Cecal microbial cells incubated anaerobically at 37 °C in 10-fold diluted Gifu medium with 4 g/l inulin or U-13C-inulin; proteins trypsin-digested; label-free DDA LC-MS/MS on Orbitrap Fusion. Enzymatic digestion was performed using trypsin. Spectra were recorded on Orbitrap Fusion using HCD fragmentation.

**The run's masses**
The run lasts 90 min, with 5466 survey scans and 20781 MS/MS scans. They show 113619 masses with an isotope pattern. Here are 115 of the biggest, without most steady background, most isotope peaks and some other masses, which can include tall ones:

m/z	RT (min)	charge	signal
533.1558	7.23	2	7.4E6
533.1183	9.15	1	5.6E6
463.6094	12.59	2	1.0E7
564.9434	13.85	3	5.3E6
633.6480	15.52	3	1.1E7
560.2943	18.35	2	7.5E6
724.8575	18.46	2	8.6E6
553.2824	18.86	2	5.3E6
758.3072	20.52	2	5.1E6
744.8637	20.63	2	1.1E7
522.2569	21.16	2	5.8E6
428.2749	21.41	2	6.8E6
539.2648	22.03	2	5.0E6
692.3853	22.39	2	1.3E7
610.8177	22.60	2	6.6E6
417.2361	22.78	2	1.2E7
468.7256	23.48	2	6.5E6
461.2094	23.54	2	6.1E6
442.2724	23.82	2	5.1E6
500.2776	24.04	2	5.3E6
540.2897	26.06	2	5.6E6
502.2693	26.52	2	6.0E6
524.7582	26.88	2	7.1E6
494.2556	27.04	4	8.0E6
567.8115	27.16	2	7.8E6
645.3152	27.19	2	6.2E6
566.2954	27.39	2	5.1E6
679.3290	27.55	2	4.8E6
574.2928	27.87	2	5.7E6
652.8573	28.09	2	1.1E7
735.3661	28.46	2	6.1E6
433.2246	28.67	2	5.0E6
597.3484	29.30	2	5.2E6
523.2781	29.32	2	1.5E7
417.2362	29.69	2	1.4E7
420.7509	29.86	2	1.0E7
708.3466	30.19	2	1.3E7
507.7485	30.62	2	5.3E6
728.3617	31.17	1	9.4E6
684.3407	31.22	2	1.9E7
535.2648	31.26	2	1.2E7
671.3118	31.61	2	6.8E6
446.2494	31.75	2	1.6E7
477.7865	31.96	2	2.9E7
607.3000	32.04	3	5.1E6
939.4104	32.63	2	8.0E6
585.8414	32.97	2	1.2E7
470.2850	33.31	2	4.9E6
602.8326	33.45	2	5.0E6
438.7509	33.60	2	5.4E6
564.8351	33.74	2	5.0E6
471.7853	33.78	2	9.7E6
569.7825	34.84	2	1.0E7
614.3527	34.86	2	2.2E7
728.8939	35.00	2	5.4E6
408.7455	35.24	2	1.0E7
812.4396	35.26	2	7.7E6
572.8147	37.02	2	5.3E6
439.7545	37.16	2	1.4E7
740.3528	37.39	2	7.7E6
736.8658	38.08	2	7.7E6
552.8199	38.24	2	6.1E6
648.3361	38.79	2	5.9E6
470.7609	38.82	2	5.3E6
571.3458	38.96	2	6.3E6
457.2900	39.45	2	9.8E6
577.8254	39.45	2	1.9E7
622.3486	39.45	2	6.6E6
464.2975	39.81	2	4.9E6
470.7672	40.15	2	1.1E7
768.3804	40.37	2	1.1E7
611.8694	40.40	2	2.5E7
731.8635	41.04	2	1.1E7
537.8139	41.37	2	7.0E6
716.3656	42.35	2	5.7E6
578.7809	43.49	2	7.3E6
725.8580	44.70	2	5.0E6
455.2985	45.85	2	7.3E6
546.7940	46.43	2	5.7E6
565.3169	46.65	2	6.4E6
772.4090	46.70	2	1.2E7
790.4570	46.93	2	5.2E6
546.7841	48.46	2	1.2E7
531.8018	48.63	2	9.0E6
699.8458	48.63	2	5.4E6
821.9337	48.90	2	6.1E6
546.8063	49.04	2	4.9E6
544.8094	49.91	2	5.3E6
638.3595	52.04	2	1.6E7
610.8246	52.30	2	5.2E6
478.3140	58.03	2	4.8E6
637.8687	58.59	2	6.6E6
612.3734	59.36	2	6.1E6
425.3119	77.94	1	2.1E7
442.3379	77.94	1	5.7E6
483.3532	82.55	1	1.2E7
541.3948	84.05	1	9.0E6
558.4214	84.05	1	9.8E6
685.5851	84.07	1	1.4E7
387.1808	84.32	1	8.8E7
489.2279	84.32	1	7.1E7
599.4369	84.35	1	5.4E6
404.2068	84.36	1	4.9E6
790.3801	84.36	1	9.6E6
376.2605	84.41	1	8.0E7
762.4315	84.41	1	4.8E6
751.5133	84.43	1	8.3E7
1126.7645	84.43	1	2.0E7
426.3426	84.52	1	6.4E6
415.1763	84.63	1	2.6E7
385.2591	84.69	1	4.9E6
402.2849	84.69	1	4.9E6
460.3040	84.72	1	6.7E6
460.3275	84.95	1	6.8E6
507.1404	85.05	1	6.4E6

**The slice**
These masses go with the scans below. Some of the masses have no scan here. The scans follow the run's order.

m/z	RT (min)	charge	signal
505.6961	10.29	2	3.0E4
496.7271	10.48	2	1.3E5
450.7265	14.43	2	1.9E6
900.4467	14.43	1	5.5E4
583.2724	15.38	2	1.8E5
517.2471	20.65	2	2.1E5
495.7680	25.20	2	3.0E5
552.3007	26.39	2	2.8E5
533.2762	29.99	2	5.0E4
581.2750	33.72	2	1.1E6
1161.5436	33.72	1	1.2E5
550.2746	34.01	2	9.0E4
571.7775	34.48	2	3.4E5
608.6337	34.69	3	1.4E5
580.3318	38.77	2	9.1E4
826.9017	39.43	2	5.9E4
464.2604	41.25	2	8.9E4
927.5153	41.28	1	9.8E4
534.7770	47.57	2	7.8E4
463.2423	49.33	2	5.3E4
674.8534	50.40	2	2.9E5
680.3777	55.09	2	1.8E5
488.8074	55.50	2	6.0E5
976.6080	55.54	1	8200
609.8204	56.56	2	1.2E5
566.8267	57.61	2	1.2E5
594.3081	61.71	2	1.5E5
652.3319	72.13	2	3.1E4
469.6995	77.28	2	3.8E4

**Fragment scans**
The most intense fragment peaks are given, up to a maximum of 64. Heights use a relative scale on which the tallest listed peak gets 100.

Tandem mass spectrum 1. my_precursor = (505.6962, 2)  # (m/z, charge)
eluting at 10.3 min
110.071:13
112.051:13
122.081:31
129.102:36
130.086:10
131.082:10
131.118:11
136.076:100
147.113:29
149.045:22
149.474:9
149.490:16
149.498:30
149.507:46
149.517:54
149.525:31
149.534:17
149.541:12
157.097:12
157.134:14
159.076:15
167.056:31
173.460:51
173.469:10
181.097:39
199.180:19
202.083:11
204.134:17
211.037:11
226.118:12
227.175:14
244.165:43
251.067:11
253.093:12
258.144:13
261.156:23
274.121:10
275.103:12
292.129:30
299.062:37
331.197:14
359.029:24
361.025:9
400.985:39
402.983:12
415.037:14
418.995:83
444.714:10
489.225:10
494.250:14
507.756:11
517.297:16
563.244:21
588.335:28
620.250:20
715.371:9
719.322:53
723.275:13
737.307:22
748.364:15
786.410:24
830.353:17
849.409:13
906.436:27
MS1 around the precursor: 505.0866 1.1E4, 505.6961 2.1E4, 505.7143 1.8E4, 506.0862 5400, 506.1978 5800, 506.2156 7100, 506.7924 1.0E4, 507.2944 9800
Peak labels: nothing assigned
Proposed sequence: not identified

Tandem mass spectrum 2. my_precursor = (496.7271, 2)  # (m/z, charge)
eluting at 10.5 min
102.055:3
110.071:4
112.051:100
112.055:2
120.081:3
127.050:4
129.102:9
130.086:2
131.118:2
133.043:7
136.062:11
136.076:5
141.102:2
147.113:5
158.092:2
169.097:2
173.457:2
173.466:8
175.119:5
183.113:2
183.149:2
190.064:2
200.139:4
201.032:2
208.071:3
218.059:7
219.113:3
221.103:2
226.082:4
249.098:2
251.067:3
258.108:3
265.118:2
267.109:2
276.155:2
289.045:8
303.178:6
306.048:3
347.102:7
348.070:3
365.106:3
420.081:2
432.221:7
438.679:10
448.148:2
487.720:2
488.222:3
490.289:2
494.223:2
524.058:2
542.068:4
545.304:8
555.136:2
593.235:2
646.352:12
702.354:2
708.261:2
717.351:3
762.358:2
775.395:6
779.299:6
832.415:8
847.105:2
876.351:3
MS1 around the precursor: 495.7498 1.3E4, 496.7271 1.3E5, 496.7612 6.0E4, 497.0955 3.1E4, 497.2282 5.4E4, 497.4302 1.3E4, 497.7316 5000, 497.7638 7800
Peak labels: 175.119 -> y1 +R; 303.178 -> y2 +Q; 432.221 -> y3 +E; 545.304 -> y4 +L; 646.352 -> y5 +T; 775.395 -> y6 +E; 832.415 -> y7 +G; 218.059 -> b2 +C[Carbamidomethyl]G; 347.102 -> b3 +E; 448.148 -> b4 +T; 158.092 -> y1-NH3; 133.043 -> a1; 190.064 -> a2; 487.720 -> precursor-H2O 2+; 102.055 -> imm E
Proposed sequence: C[Carbamidomethyl]GETLEQR 99%

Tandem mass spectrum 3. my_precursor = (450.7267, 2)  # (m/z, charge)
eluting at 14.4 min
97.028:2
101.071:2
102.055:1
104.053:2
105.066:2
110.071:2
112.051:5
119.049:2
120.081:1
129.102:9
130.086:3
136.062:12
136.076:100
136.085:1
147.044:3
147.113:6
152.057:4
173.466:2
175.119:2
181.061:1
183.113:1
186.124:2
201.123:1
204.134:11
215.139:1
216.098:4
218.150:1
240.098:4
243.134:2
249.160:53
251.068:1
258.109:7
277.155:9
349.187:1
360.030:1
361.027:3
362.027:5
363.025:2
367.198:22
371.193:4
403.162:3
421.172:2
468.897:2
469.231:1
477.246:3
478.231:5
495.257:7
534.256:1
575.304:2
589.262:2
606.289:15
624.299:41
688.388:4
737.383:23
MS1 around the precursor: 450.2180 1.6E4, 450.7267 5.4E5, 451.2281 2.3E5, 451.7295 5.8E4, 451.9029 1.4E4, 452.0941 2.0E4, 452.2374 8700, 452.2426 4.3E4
Peak labels: 147.113 -> y1 +K; 204.134 -> y2 +G; 367.198 -> y3 +Y; 495.257 -> y4 +Q; 624.299 -> y5 +E; 737.383 -> y6 +I; 277.155 -> b2 +YI; 534.256 -> b4 +EQ; 129.102 -> y1-H2O; 130.086 -> y1-NH3; 186.124 -> y2-H2O; 349.187 -> y3-H2O; 477.246 -> y4-H2O; 478.231 -> y4-NH3; 606.289 -> y5-H2O; 249.160 -> a2; 215.139 -> internal IE-CO; 240.098 -> internal EQ-H2O; 243.134 -> internal IE; 258.109 -> internal EQ; 371.193 -> internal IEQ; 403.162 -> internal EQY-H2O; 421.172 -> internal EQY; 101.071 -> imm Q; 102.055 -> imm E; 136.076 -> imm Y
Proposed sequence: YIEQYGK 99%

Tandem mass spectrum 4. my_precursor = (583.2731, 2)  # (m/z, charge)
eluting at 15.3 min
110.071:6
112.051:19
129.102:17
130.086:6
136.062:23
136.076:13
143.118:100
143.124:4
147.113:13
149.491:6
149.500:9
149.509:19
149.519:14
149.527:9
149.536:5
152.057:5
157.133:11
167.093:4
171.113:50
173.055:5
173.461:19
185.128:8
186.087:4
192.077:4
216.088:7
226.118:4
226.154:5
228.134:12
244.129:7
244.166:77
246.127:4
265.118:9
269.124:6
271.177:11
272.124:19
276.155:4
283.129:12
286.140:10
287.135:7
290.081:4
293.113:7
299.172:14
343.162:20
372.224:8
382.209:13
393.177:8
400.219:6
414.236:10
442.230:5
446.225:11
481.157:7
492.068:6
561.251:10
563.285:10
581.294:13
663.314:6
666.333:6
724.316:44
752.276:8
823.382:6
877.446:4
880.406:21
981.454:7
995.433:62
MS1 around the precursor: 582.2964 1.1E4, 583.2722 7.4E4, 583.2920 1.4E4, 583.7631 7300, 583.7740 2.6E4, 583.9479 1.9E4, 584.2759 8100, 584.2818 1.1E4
Peak labels: 147.113 -> y1 +K; 244.166 -> y2 +P; 446.225 -> y4 +SD; 561.251 -> y5 +D; 724.316 -> y6 +Y; 823.382 -> y7 +V; 880.406 -> y8 +G; 995.433 -> y9 +D; 171.113 -> b2 +AV; 286.140 -> b3 +D; 343.162 -> b4 +G; 442.230 -> b5 +V; 129.102 -> y1-H2O; 130.086 -> y1-NH3; 226.154 -> y2-H2O; 272.124 -> y5-H2O 2+; 143.118 -> a2; 414.236 -> a5; 173.055 -> internal DG; 481.157 -> internal YDSD; 136.076 -> imm Y
Proposed sequence: AVDGVYDSDPK 99%

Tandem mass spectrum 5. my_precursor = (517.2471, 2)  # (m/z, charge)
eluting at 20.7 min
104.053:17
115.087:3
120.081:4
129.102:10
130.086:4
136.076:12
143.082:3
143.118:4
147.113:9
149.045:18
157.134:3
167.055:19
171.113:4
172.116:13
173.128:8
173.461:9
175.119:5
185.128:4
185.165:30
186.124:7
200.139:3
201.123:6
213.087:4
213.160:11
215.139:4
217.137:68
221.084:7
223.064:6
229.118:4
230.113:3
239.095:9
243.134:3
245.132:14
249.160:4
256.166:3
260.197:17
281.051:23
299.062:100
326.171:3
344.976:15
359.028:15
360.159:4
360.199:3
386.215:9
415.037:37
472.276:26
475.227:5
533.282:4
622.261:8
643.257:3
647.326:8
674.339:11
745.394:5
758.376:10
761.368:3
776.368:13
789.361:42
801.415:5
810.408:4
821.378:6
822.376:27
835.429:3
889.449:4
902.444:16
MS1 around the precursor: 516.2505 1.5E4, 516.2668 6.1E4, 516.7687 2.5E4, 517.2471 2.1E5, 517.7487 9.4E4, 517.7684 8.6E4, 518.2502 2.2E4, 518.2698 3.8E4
Peak labels: 147.113 -> y1 +K; 260.197 -> y2 +I; 472.276 -> y4 +PD; 674.339 -> y6 +SD; 789.361 -> y7 +D; 902.444 -> y8 +L; 245.132 -> b2 +ML; 360.159 -> b3 +D; 129.102 -> y1-H2O; 130.086 -> y1-NH3; 217.137 -> a2; 326.171 -> internal PDI; 104.053 -> imm M
Proposed sequence: MLDSDPDIK 99%

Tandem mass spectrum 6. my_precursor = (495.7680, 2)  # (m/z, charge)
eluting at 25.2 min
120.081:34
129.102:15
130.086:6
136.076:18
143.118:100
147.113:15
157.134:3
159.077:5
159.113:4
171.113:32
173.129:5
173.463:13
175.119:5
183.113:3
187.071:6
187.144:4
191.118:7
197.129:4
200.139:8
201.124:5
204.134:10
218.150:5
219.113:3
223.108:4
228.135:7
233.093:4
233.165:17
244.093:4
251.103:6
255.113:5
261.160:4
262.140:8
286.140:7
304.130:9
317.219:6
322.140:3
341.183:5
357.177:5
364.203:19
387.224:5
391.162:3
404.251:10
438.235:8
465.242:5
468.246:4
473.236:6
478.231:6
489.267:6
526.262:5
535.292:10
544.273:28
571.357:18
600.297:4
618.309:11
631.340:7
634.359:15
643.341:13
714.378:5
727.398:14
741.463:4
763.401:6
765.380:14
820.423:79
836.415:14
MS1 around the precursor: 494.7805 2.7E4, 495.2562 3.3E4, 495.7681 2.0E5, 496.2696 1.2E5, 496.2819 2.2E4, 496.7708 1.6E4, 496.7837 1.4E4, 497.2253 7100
Peak labels: 147.113 -> y1 +K; 204.134 -> y2 +G; 317.219 -> y3 +I; 404.251 -> y4 +S; 535.292 -> y5 +M; 634.359 -> y6 +V; 763.401 -> y7 +E; 820.423 -> y8 +G; 171.113 -> b2 +AV; 228.135 -> b3 +G; 357.177 -> b4 +E; 129.102 -> y1-H2O; 130.086 -> y1-NH3; 387.224 -> y4-NH3; 438.235 -> b5-H2O; 143.118 -> a2; 200.139 -> a3; 159.077 -> internal GE-CO; 173.129 -> internal SI-CO; 183.113 -> internal SI-H2O; 187.071 -> internal GE; 201.124 -> internal SI; 286.140 -> internal VGE
Proposed sequence: AVGEVMSIGK 99%

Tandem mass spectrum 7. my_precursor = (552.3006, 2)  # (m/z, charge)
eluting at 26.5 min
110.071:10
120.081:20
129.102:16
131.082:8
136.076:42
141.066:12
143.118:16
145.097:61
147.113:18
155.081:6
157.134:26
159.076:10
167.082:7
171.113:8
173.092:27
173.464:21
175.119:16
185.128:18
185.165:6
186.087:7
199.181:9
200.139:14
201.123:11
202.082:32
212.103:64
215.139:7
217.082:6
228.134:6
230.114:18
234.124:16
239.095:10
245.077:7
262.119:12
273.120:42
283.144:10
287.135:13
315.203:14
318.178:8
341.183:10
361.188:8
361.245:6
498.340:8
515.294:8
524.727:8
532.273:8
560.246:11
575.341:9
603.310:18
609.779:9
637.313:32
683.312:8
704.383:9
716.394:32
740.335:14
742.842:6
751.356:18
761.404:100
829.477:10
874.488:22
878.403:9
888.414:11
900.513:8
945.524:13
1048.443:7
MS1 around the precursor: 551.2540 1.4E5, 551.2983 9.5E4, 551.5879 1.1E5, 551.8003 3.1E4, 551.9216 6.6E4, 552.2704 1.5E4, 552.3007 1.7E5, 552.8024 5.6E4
Peak labels: 147.113 -> y1 +K; 318.178 -> y3 +NG; 532.273 -> y5 +DV; 603.310 -> y6 +A; 716.394 -> y7 +L; 829.477 -> y8 +L; 900.513 -> y9 +A; 202.082 -> b2 +SN; 273.120 -> b3 +A; 129.102 -> y1-H2O
Proposed sequence: SNALLADVNGK with an M+2 precursor 99%

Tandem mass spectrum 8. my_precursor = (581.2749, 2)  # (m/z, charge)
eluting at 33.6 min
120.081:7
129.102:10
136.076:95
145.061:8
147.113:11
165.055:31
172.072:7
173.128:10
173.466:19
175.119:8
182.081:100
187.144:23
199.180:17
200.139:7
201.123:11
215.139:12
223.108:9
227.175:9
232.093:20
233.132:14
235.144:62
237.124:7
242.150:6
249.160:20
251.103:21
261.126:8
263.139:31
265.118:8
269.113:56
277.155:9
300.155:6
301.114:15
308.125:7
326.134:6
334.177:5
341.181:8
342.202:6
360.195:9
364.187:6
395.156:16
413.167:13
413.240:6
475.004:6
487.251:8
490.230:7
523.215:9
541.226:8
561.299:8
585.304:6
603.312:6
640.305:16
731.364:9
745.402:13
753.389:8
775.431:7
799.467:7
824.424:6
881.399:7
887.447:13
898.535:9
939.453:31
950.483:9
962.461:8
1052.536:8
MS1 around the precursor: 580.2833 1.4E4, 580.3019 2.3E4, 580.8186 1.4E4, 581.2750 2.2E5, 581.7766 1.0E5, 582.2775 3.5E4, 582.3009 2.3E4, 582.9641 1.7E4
Peak labels: 182.081 -> y1 +Y; 269.113 -> y2 +S; 326.134 -> y3 +G; 413.167 -> y4 +S; 541.226 -> y5 +Q; 263.139 -> b2 +VY; 364.187 -> b3 +T; 251.103 -> y2-H2O; 308.125 -> y3-H2O; 395.156 -> y4-H2O; 523.215 -> y5-H2O; 881.399 -> y9-H2O; 490.230 -> b5-H2O; 603.312 -> b6-H2O; 962.461 -> b10-H2O; 235.144 -> a2; 145.061 -> internal GS; 173.128 -> internal SL-CO; 201.123 -> internal SL; 232.093 -> internal SGS; 237.124 -> internal YT-CO; 242.150 -> internal LQ; 265.118 -> internal YT; 136.076 -> imm Y
Proposed sequence: VYTGSLQSGSY 99%

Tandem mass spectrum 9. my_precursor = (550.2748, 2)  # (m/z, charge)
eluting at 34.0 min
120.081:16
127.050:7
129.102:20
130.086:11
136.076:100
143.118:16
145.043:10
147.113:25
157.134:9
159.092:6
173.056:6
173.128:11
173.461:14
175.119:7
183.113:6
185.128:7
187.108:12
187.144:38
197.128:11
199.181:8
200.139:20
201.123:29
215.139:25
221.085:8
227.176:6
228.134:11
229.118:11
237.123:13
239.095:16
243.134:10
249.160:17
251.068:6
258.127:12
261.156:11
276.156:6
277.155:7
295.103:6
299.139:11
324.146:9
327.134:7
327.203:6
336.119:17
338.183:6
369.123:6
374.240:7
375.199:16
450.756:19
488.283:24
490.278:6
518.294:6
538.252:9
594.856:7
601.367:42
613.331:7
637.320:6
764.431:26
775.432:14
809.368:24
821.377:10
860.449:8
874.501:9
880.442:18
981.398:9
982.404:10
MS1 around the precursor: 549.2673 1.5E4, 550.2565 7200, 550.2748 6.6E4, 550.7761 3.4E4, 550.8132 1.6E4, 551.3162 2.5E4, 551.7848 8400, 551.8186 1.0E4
Peak labels: 147.113 -> y1 +K; 261.156 -> y3 +GG; 375.199 -> y4 +N; 488.283 -> y5 +L; 601.367 -> y6 +L; 764.431 -> y7 +Y; 173.056 -> b2 +GD; 336.119 -> b3 +Y; 129.102 -> y1-H2O; 130.086 -> y1-NH3; 187.108 -> y2-NH3; 821.377 -> b7-H2O; 136.076 -> imm Y
Proposed sequence: GDYYLLNGGK 99%

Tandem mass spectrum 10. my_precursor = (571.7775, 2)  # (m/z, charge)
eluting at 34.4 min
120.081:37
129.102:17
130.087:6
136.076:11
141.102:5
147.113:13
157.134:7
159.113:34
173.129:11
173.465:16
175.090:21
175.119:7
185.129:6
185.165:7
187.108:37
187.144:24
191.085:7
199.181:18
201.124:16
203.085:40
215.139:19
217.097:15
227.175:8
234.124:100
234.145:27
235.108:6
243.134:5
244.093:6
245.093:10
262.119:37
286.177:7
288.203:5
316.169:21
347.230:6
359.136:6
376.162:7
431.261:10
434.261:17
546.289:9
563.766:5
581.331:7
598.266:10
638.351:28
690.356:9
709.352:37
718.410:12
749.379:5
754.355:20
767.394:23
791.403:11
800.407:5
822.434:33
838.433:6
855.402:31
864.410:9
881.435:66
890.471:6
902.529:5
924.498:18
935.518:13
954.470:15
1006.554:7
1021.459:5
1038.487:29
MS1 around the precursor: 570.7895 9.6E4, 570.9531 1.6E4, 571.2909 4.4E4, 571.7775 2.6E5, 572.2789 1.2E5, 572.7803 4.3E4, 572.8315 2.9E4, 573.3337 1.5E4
Peak labels: 147.113 -> y1 +K; 234.145 -> y2 +S; 347.230 -> y3 +I; 434.261 -> y4 +S; 581.331 -> y5 +F; 638.351 -> y6 +G; 767.394 -> y7 +E; 881.435 -> y8 +N; 262.119 -> b2 +NF; 376.162 -> b3 +N; 129.102 -> y1-H2O; 130.087 -> y1-NH3; 749.379 -> y7-H2O; 864.410 -> y8-NH3; 245.093 -> b2-NH3; 359.136 -> b3-NH3; 234.124 -> a2; 120.081 -> imm F
Proposed sequence: NFNEGFSISK 99%
Probably mixed in: SVVTGVEM[Oxidation]FR [z=2] - 175.119 -> y1; 187.108 -> b2; 286.177 -> b3; 598.266 -> y4; 754.355 -> y6; 855.402 -> y7; 954.470 -> y8

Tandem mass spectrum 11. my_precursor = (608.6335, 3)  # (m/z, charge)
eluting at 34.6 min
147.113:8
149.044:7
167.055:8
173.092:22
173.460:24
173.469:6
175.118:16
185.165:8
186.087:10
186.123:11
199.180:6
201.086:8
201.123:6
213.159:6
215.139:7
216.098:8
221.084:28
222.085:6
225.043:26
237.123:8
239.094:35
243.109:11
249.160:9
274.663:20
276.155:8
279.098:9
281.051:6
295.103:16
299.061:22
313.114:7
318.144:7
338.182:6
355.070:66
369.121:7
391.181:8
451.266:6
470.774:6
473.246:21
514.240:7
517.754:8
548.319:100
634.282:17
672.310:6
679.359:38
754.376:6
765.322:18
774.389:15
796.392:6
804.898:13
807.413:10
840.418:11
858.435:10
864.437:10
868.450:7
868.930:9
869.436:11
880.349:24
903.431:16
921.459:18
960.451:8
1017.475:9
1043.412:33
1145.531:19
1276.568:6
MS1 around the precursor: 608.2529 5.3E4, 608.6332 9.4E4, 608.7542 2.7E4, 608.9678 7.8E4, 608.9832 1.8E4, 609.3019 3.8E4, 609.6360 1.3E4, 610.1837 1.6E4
Peak labels: 175.118 -> y1 +R; 338.182 -> y2 +Y; 451.266 -> y3 +L; 548.319 -> y4 +P; 274.663 -> y4 2+; 679.359 -> y5 +M; 807.413 -> y6 +Q; 864.437 -> y7 +G; 921.459 -> y8 +G; 754.376 -> y13 2+; 804.898 -> y14 2+ +T; 840.418 -> y15 2+ +A; 868.930 -> y16 2+ +G; 216.098 -> b3 +SGA; 473.246 -> b5 +TR; 774.389 -> b8 +PGF; 903.431 -> b9 +E; 960.451 -> b10 +G; 1017.475 -> b11 +G; 1145.531 -> b12 +Q; 1276.568 -> b13 +M; 796.392 -> y14-NH3 2+; 173.092 -> internal AT; 186.087 -> internal GQ; 243.109 -> internal GGQ; 869.436 -> y16 2+ iso1
Proposed sequence: SGATRPGFEGGQMPLYR 99%

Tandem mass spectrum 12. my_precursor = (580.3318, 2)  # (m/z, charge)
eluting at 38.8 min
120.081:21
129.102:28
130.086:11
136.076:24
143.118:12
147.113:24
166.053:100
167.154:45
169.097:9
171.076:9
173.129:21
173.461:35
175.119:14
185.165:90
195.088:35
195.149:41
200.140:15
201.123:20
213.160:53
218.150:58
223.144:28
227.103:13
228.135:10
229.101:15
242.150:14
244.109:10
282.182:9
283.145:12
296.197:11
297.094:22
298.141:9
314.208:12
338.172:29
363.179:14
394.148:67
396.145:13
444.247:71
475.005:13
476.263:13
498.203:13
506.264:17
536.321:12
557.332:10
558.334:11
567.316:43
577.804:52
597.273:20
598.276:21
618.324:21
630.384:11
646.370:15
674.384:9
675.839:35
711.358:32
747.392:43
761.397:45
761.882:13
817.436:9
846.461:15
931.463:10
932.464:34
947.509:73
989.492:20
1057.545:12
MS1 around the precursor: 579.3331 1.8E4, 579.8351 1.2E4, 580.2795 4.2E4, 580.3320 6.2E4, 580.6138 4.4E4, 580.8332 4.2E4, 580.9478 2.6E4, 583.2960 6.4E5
Peak labels: 147.113 -> y1 +K; 218.150 -> y2 +A; 630.384 -> y6; 846.461 -> y8 +ES; 201.123 -> b2 +SI; 314.208 -> b3 +I; 129.102 -> y1-H2O; 130.086 -> y1-NH3; 200.140 -> y2-H2O; 296.197 -> b3-H2O; 173.129 -> a2
Proposed sequence: SIIESVIAEAK 80%

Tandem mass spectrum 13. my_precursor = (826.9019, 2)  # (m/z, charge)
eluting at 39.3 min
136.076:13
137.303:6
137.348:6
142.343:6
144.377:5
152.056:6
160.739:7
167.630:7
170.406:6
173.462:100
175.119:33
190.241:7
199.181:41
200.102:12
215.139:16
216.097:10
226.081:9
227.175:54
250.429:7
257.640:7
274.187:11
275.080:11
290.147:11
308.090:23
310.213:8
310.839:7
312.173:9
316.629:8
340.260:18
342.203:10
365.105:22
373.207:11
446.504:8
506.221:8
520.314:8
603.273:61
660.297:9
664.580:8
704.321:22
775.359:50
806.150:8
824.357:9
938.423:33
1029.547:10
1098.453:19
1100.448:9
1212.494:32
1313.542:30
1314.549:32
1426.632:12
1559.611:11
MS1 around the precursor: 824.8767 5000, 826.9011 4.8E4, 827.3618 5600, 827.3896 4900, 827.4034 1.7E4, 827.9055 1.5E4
Peak labels: 175.119 -> y1 +R; 290.147 -> y2 +D; 506.221 -> y4 +SE; 603.273 -> y5 +P; 704.321 -> y6 +T; 775.359 -> y7 +A; 938.423 -> y8 +Y; 1098.453 -> y9 +C[Carbamidomethyl]; 1212.494 -> y10 +N; 1313.542 -> y11 +T; 1426.632 -> y12 +L; 227.175 -> b2 +LL; 340.260 -> b3 +L; 199.181 -> a2; 215.139 -> internal LT; 216.097 -> internal TN; 275.080 -> internal NC[Carbamidomethyl]; 136.076 -> imm Y; 1314.549 -> y11 iso1
Proposed sequence: LLLTNC[Carbamidomethyl]YATPSEDR 99%

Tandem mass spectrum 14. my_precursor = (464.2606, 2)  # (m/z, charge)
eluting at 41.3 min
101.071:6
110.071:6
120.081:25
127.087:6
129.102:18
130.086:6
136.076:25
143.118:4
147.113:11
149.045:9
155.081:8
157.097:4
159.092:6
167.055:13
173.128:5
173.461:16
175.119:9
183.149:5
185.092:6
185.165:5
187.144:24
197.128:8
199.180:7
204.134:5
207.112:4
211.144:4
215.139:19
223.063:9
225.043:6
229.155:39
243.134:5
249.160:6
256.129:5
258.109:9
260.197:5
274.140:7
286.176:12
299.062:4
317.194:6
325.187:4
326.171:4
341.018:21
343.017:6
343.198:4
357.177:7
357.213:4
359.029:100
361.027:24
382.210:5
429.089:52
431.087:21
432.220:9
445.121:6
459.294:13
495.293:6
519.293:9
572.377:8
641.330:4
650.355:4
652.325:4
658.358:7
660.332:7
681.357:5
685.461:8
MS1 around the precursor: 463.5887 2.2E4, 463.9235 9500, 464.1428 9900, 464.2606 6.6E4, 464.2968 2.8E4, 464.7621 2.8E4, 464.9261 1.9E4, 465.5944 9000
Peak labels: 229.155 -> y2 +PL; 286.176 -> y3 +G; 357.213 -> y4 +A; 215.139 -> b2 +TI; 343.198 -> b3 +Q; 211.144 -> y2-H2O; 197.128 -> b2-H2O; 325.187 -> b3-H2O; 326.171 -> b3-NH3; 681.357 -> b7-H2O; 187.144 -> a2; 101.071 -> imm Q
Proposed sequence: TIQEVAGPL 99%

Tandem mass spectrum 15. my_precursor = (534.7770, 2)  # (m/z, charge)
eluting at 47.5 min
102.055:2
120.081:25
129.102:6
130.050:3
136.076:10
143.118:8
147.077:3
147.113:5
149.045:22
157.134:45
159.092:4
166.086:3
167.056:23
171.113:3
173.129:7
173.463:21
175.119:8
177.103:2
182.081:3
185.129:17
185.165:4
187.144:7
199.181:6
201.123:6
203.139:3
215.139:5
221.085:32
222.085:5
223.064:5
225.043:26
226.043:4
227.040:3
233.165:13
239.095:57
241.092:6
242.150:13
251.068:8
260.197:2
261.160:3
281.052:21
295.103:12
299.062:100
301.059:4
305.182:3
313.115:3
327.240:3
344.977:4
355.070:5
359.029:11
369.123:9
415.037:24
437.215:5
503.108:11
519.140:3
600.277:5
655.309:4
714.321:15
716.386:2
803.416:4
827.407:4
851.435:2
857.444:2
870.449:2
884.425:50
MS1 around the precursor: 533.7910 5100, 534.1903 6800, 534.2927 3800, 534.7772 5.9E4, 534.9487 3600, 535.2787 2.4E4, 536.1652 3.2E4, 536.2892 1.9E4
Peak labels: 175.119 -> y1 +R; 437.215 -> y3 +FD; 600.277 -> y4 +Y; 714.321 -> y5 +N; 827.407 -> y6 +L; 884.425 -> y7 +G; 185.129 -> b2 +AI; 242.150 -> b3 +G; 157.134 -> a2; 120.081 -> imm F; 136.076 -> imm Y
Proposed sequence: AIGLNYFDR 99%

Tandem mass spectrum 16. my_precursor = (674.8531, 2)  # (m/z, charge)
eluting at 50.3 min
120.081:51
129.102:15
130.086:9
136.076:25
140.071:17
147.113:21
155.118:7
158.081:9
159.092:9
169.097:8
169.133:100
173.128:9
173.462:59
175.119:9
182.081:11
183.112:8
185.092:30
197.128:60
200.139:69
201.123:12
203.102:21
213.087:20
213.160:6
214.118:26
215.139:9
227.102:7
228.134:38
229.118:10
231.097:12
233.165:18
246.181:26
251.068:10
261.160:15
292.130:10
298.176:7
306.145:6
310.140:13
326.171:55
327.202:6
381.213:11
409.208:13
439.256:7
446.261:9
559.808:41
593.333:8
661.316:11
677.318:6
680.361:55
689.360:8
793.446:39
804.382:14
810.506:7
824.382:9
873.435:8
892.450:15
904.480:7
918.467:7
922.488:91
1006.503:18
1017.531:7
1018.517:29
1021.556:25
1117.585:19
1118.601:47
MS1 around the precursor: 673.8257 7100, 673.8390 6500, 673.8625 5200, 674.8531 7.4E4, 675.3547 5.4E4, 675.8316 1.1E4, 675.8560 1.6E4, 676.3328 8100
Peak labels: 147.113 -> y1 +K; 246.181 -> y2 +V; 446.261 -> y4 +AE; 593.333 -> y5 +F; 680.361 -> y6 +S; 793.446 -> y7 +I; 922.488 -> y8 +E; 1021.556 -> y9 +V; 1118.601 -> y10 +P; 559.808 -> y10 2+; 231.097 -> b2 +ET; 129.102 -> y1-H2O; 130.086 -> y1-NH3; 904.480 -> y8-H2O; 213.087 -> b2-H2O; 310.140 -> b3-H2O; 409.208 -> b4-H2O; 203.102 -> a2; 298.176 -> internal TPV; 306.145 -> internal SFA; 326.171 -> internal PVE; 439.256 -> internal PVEI; 120.081 -> imm F
Proposed sequence: ETPVEISFAEVK 99%

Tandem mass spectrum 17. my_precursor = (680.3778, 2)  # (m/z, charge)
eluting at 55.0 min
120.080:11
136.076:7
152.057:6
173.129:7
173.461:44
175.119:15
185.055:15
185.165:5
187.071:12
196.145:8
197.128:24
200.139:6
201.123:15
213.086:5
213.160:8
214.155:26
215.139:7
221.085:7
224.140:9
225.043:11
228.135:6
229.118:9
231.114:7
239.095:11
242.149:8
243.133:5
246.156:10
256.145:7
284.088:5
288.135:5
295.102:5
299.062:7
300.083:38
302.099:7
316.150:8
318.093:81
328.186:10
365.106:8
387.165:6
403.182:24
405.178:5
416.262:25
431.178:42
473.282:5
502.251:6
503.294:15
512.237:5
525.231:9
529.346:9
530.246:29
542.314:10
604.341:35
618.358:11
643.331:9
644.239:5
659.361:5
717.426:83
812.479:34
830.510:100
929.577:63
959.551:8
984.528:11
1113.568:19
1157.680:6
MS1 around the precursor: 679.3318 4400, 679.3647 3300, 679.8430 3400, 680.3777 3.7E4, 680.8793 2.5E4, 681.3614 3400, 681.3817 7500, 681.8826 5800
Peak labels: 175.119 -> y1 +R; 246.156 -> y2 +A; 416.262 -> y4 +GI; 503.294 -> y5 +S; 604.341 -> y6 +T; 717.426 -> y7 +I; 830.510 -> y8 +I; 929.577 -> y9 +V; 1157.680 -> y11 +N[Deamidated]I; 318.093 -> b3 +DSN[Deamidated]; 431.178 -> b4 +I; 530.246 -> b5 +V; 643.331 -> b6 +I; 185.055 -> b2-H2O; 300.083 -> b3-H2O; 512.237 -> b5-H2O; 403.182 -> a4; 502.251 -> a5; 185.165 -> internal IV-CO; 197.128 -> internal IT-H2O; 201.123 -> internal N[Deamidated]I-CO; 213.160 -> internal IV; 215.139 -> internal IT; 229.118 -> internal N[Deamidated]I; 242.149 -> internal GIA; 316.150 -> internal SN[Deamidated]I; 328.186 -> internal N[Deamidated]IV
Proposed sequence: DSN[Deamidated]IVIITSGIAR 99%

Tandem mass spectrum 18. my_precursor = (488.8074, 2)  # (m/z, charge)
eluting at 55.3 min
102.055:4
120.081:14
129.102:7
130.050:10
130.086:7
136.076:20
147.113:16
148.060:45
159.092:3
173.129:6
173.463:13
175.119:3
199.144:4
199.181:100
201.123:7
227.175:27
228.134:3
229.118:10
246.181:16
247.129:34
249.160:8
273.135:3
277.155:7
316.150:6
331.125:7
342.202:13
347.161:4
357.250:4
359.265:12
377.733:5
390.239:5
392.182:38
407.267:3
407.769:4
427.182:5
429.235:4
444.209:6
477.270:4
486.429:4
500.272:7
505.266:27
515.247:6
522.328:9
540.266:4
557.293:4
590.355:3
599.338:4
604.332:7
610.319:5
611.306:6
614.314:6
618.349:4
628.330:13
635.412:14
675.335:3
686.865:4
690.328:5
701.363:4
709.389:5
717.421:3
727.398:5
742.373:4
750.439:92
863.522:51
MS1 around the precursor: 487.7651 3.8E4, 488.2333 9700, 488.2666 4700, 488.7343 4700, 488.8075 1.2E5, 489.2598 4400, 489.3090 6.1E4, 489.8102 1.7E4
Peak labels: 147.113 -> y1 +K; 246.181 -> y2 +V; 359.265 -> y3 +L; 522.328 -> y4 +Y; 635.412 -> y5 +L; 750.439 -> y6 +D; 863.522 -> y7 +L; 227.175 -> b2 +IL; 342.202 -> b3 +D; 618.349 -> b5 +LY; 129.102 -> y1-H2O; 130.086 -> y1-NH3; 199.181 -> a2; 590.355 -> a5; 201.123 -> internal LD-CO; 229.118 -> internal LD; 249.160 -> internal LY-CO; 277.155 -> internal LY; 390.239 -> internal LYL; 392.182 -> internal DLY; 505.266 -> internal LDLY; 136.076 -> imm Y
Proposed sequence: ILDLYLVK 99%

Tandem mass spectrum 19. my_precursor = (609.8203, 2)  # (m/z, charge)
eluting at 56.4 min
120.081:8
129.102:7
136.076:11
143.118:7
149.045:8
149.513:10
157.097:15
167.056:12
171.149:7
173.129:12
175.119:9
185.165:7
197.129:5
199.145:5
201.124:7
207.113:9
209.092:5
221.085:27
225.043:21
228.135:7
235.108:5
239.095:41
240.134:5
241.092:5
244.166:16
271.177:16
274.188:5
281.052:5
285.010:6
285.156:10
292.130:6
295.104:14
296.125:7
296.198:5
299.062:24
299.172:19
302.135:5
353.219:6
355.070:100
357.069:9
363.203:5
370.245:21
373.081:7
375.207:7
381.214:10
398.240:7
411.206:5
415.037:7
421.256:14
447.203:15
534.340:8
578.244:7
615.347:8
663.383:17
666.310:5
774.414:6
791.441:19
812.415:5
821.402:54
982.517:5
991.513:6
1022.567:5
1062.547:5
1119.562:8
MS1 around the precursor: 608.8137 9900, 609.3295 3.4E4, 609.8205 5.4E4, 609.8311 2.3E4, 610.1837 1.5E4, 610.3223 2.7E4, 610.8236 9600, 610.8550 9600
Peak labels: 244.166 -> y2 +PK; 375.207 -> y3 +M; 821.402 -> y6 +PYW; 411.206 -> y6 2+; 991.513 -> y8 +GL; 1062.547 -> y9 +A; 1119.562 -> y10 +G; 157.097 -> b2 +VG; 228.135 -> b3 +A; 285.156 -> b4 +G; 398.240 -> b5 +L; 129.102 -> a2; 370.245 -> a5; 299.172 -> internal GAGL; 447.203 -> internal PYW; 578.244 -> internal PYWM; 136.076 -> imm Y
Proposed sequence: VGAGLPYWMPK 99%

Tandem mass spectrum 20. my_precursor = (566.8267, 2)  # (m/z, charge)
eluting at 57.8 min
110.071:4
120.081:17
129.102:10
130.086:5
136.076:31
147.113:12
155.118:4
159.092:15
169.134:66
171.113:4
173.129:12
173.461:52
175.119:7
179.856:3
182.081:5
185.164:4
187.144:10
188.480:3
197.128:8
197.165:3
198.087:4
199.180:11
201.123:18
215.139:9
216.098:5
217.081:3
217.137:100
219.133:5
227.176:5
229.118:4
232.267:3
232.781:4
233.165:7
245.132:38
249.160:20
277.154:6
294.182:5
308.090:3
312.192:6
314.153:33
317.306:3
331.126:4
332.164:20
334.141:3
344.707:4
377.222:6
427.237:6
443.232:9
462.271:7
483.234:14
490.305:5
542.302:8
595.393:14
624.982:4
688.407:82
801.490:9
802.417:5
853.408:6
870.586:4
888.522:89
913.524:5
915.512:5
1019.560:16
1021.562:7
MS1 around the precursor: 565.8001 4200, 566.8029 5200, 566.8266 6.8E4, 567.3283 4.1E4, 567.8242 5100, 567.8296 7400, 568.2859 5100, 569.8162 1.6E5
Peak labels: 147.113 -> y1 +K; 377.222 -> y3 +MV; 490.305 -> y4 +L; 688.407 -> y6 +PT; 344.707 -> y6 2+; 801.490 -> y7 +I; 888.522 -> y8 +S; 1019.560 -> y9 +M; 245.132 -> b2 +IM; 332.164 -> b3 +S; 542.302 -> b5 +IP; 129.102 -> y1-H2O; 130.086 -> y1-NH3; 314.153 -> b3-H2O; 427.237 -> b4-H2O; 217.137 -> a2; 173.129 -> internal SI-CO; 187.144 -> internal TL-CO; 197.128 -> internal TL-H2O; 201.123 -> internal SI; 215.139 -> internal TL; 294.182 -> internal IPT-H2O; 312.192 -> internal IPT; 443.232 -> internal PTLM
Proposed sequence: IMSIPTLMVK 99%

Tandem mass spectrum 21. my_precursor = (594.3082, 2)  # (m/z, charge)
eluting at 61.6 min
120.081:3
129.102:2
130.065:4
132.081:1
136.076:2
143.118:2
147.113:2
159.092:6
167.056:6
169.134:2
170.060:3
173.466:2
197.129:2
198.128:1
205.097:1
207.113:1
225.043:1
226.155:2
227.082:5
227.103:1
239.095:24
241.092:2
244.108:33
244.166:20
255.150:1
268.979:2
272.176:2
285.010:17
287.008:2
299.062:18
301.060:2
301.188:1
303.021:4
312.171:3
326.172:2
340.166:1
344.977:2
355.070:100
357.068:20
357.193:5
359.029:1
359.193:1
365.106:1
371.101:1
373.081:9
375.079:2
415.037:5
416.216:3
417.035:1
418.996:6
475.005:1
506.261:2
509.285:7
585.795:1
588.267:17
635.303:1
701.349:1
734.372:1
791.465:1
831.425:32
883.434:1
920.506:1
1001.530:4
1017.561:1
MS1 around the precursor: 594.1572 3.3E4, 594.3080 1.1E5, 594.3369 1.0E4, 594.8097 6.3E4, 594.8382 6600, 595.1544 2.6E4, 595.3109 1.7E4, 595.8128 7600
Peak labels: nothing assigned
Proposed sequence: no reliable match

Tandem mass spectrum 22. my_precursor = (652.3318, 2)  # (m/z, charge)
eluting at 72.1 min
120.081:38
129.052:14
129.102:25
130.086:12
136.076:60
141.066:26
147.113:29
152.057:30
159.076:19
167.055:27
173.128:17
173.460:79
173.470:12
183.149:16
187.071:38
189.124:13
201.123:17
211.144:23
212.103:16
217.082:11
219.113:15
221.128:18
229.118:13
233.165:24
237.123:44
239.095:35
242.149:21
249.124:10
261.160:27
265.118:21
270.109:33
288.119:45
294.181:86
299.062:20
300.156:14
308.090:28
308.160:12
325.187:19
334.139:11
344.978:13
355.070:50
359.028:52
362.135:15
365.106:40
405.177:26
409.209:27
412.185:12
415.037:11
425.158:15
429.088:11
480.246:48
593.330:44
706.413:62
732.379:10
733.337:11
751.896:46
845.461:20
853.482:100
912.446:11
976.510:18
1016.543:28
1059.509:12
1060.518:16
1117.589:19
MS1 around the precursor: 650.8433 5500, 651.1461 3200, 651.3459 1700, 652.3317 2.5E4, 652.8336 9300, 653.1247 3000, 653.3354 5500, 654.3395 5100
Peak labels: 147.113 -> y1 +K; 294.181 -> y2 +F; 409.209 -> y3 +D; 480.246 -> y4 +A; 593.330 -> y5 +L; 706.413 -> y6 +I; 853.482 -> y7 +F; 1016.543 -> y8 +Y; 1117.589 -> y9 +T; 187.071 -> b2 +AD; 288.119 -> b3 +T; 129.102 -> y1-H2O; 130.086 -> y1-NH3; 270.109 -> b3-H2O; 159.076 -> a2; 300.156 -> internal LAD; 334.139 -> internal ADF; 412.185 -> internal TYF; 120.081 -> imm F; 136.076 -> imm Y
Proposed sequence: ADTYFILADFK 99%

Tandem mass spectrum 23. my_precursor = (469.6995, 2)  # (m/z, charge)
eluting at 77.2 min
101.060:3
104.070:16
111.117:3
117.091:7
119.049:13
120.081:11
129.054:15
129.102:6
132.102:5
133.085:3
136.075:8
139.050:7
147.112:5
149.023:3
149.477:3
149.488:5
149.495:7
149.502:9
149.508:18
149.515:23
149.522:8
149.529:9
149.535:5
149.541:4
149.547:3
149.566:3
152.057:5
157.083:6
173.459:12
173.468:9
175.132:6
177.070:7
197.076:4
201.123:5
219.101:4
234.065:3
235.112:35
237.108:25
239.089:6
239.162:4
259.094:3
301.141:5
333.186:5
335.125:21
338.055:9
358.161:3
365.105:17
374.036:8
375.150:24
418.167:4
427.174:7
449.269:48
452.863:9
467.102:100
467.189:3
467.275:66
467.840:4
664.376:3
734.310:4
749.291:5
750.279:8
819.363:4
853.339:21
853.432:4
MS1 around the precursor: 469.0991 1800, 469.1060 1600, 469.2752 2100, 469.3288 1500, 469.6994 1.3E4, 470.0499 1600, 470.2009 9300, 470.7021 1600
Peak labels: nothing assigned
Proposed sequence: no peptide assigned

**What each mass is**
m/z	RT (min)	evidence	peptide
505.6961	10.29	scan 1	not assigned
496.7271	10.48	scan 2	C[Carbamidomethyl]GETLEQR
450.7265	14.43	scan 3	YIEQYGK
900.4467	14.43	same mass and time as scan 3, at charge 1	YIEQYGK
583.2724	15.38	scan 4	AVDGVYDSDPK
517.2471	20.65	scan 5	MLDSDPDIK
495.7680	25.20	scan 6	AVGEVMSIGK
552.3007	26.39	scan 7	SNALLADVNGK with an M+2 precursor
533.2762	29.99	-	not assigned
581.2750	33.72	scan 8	VYTGSLQSGSY
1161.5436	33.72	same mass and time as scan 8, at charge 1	VYTGSLQSGSY
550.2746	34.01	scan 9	GDYYLLNGGK
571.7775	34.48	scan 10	NFNEGFSISK
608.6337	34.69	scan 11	SGATRPGFEGGQMPLYR
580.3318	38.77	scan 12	SIIESVIAEAK (uncertain)
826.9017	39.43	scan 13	LLLTNC[Carbamidomethyl]YATPSEDR
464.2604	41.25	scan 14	TIQEVAGPL
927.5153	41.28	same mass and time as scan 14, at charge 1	TIQEVAGPL
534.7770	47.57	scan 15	AIGLNYFDR
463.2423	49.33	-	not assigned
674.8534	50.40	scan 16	ETPVEISFAEVK
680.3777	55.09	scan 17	DSN[Deamidated]IVIITSGIAR
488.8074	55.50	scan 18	ILDLYLVK
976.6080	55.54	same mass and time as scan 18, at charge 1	ILDLYLVK
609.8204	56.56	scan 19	VGAGLPYWMPK
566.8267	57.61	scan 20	IMSIPTLMVK
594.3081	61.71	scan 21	not assigned
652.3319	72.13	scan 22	ADTYFILADFK
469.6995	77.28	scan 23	not assigned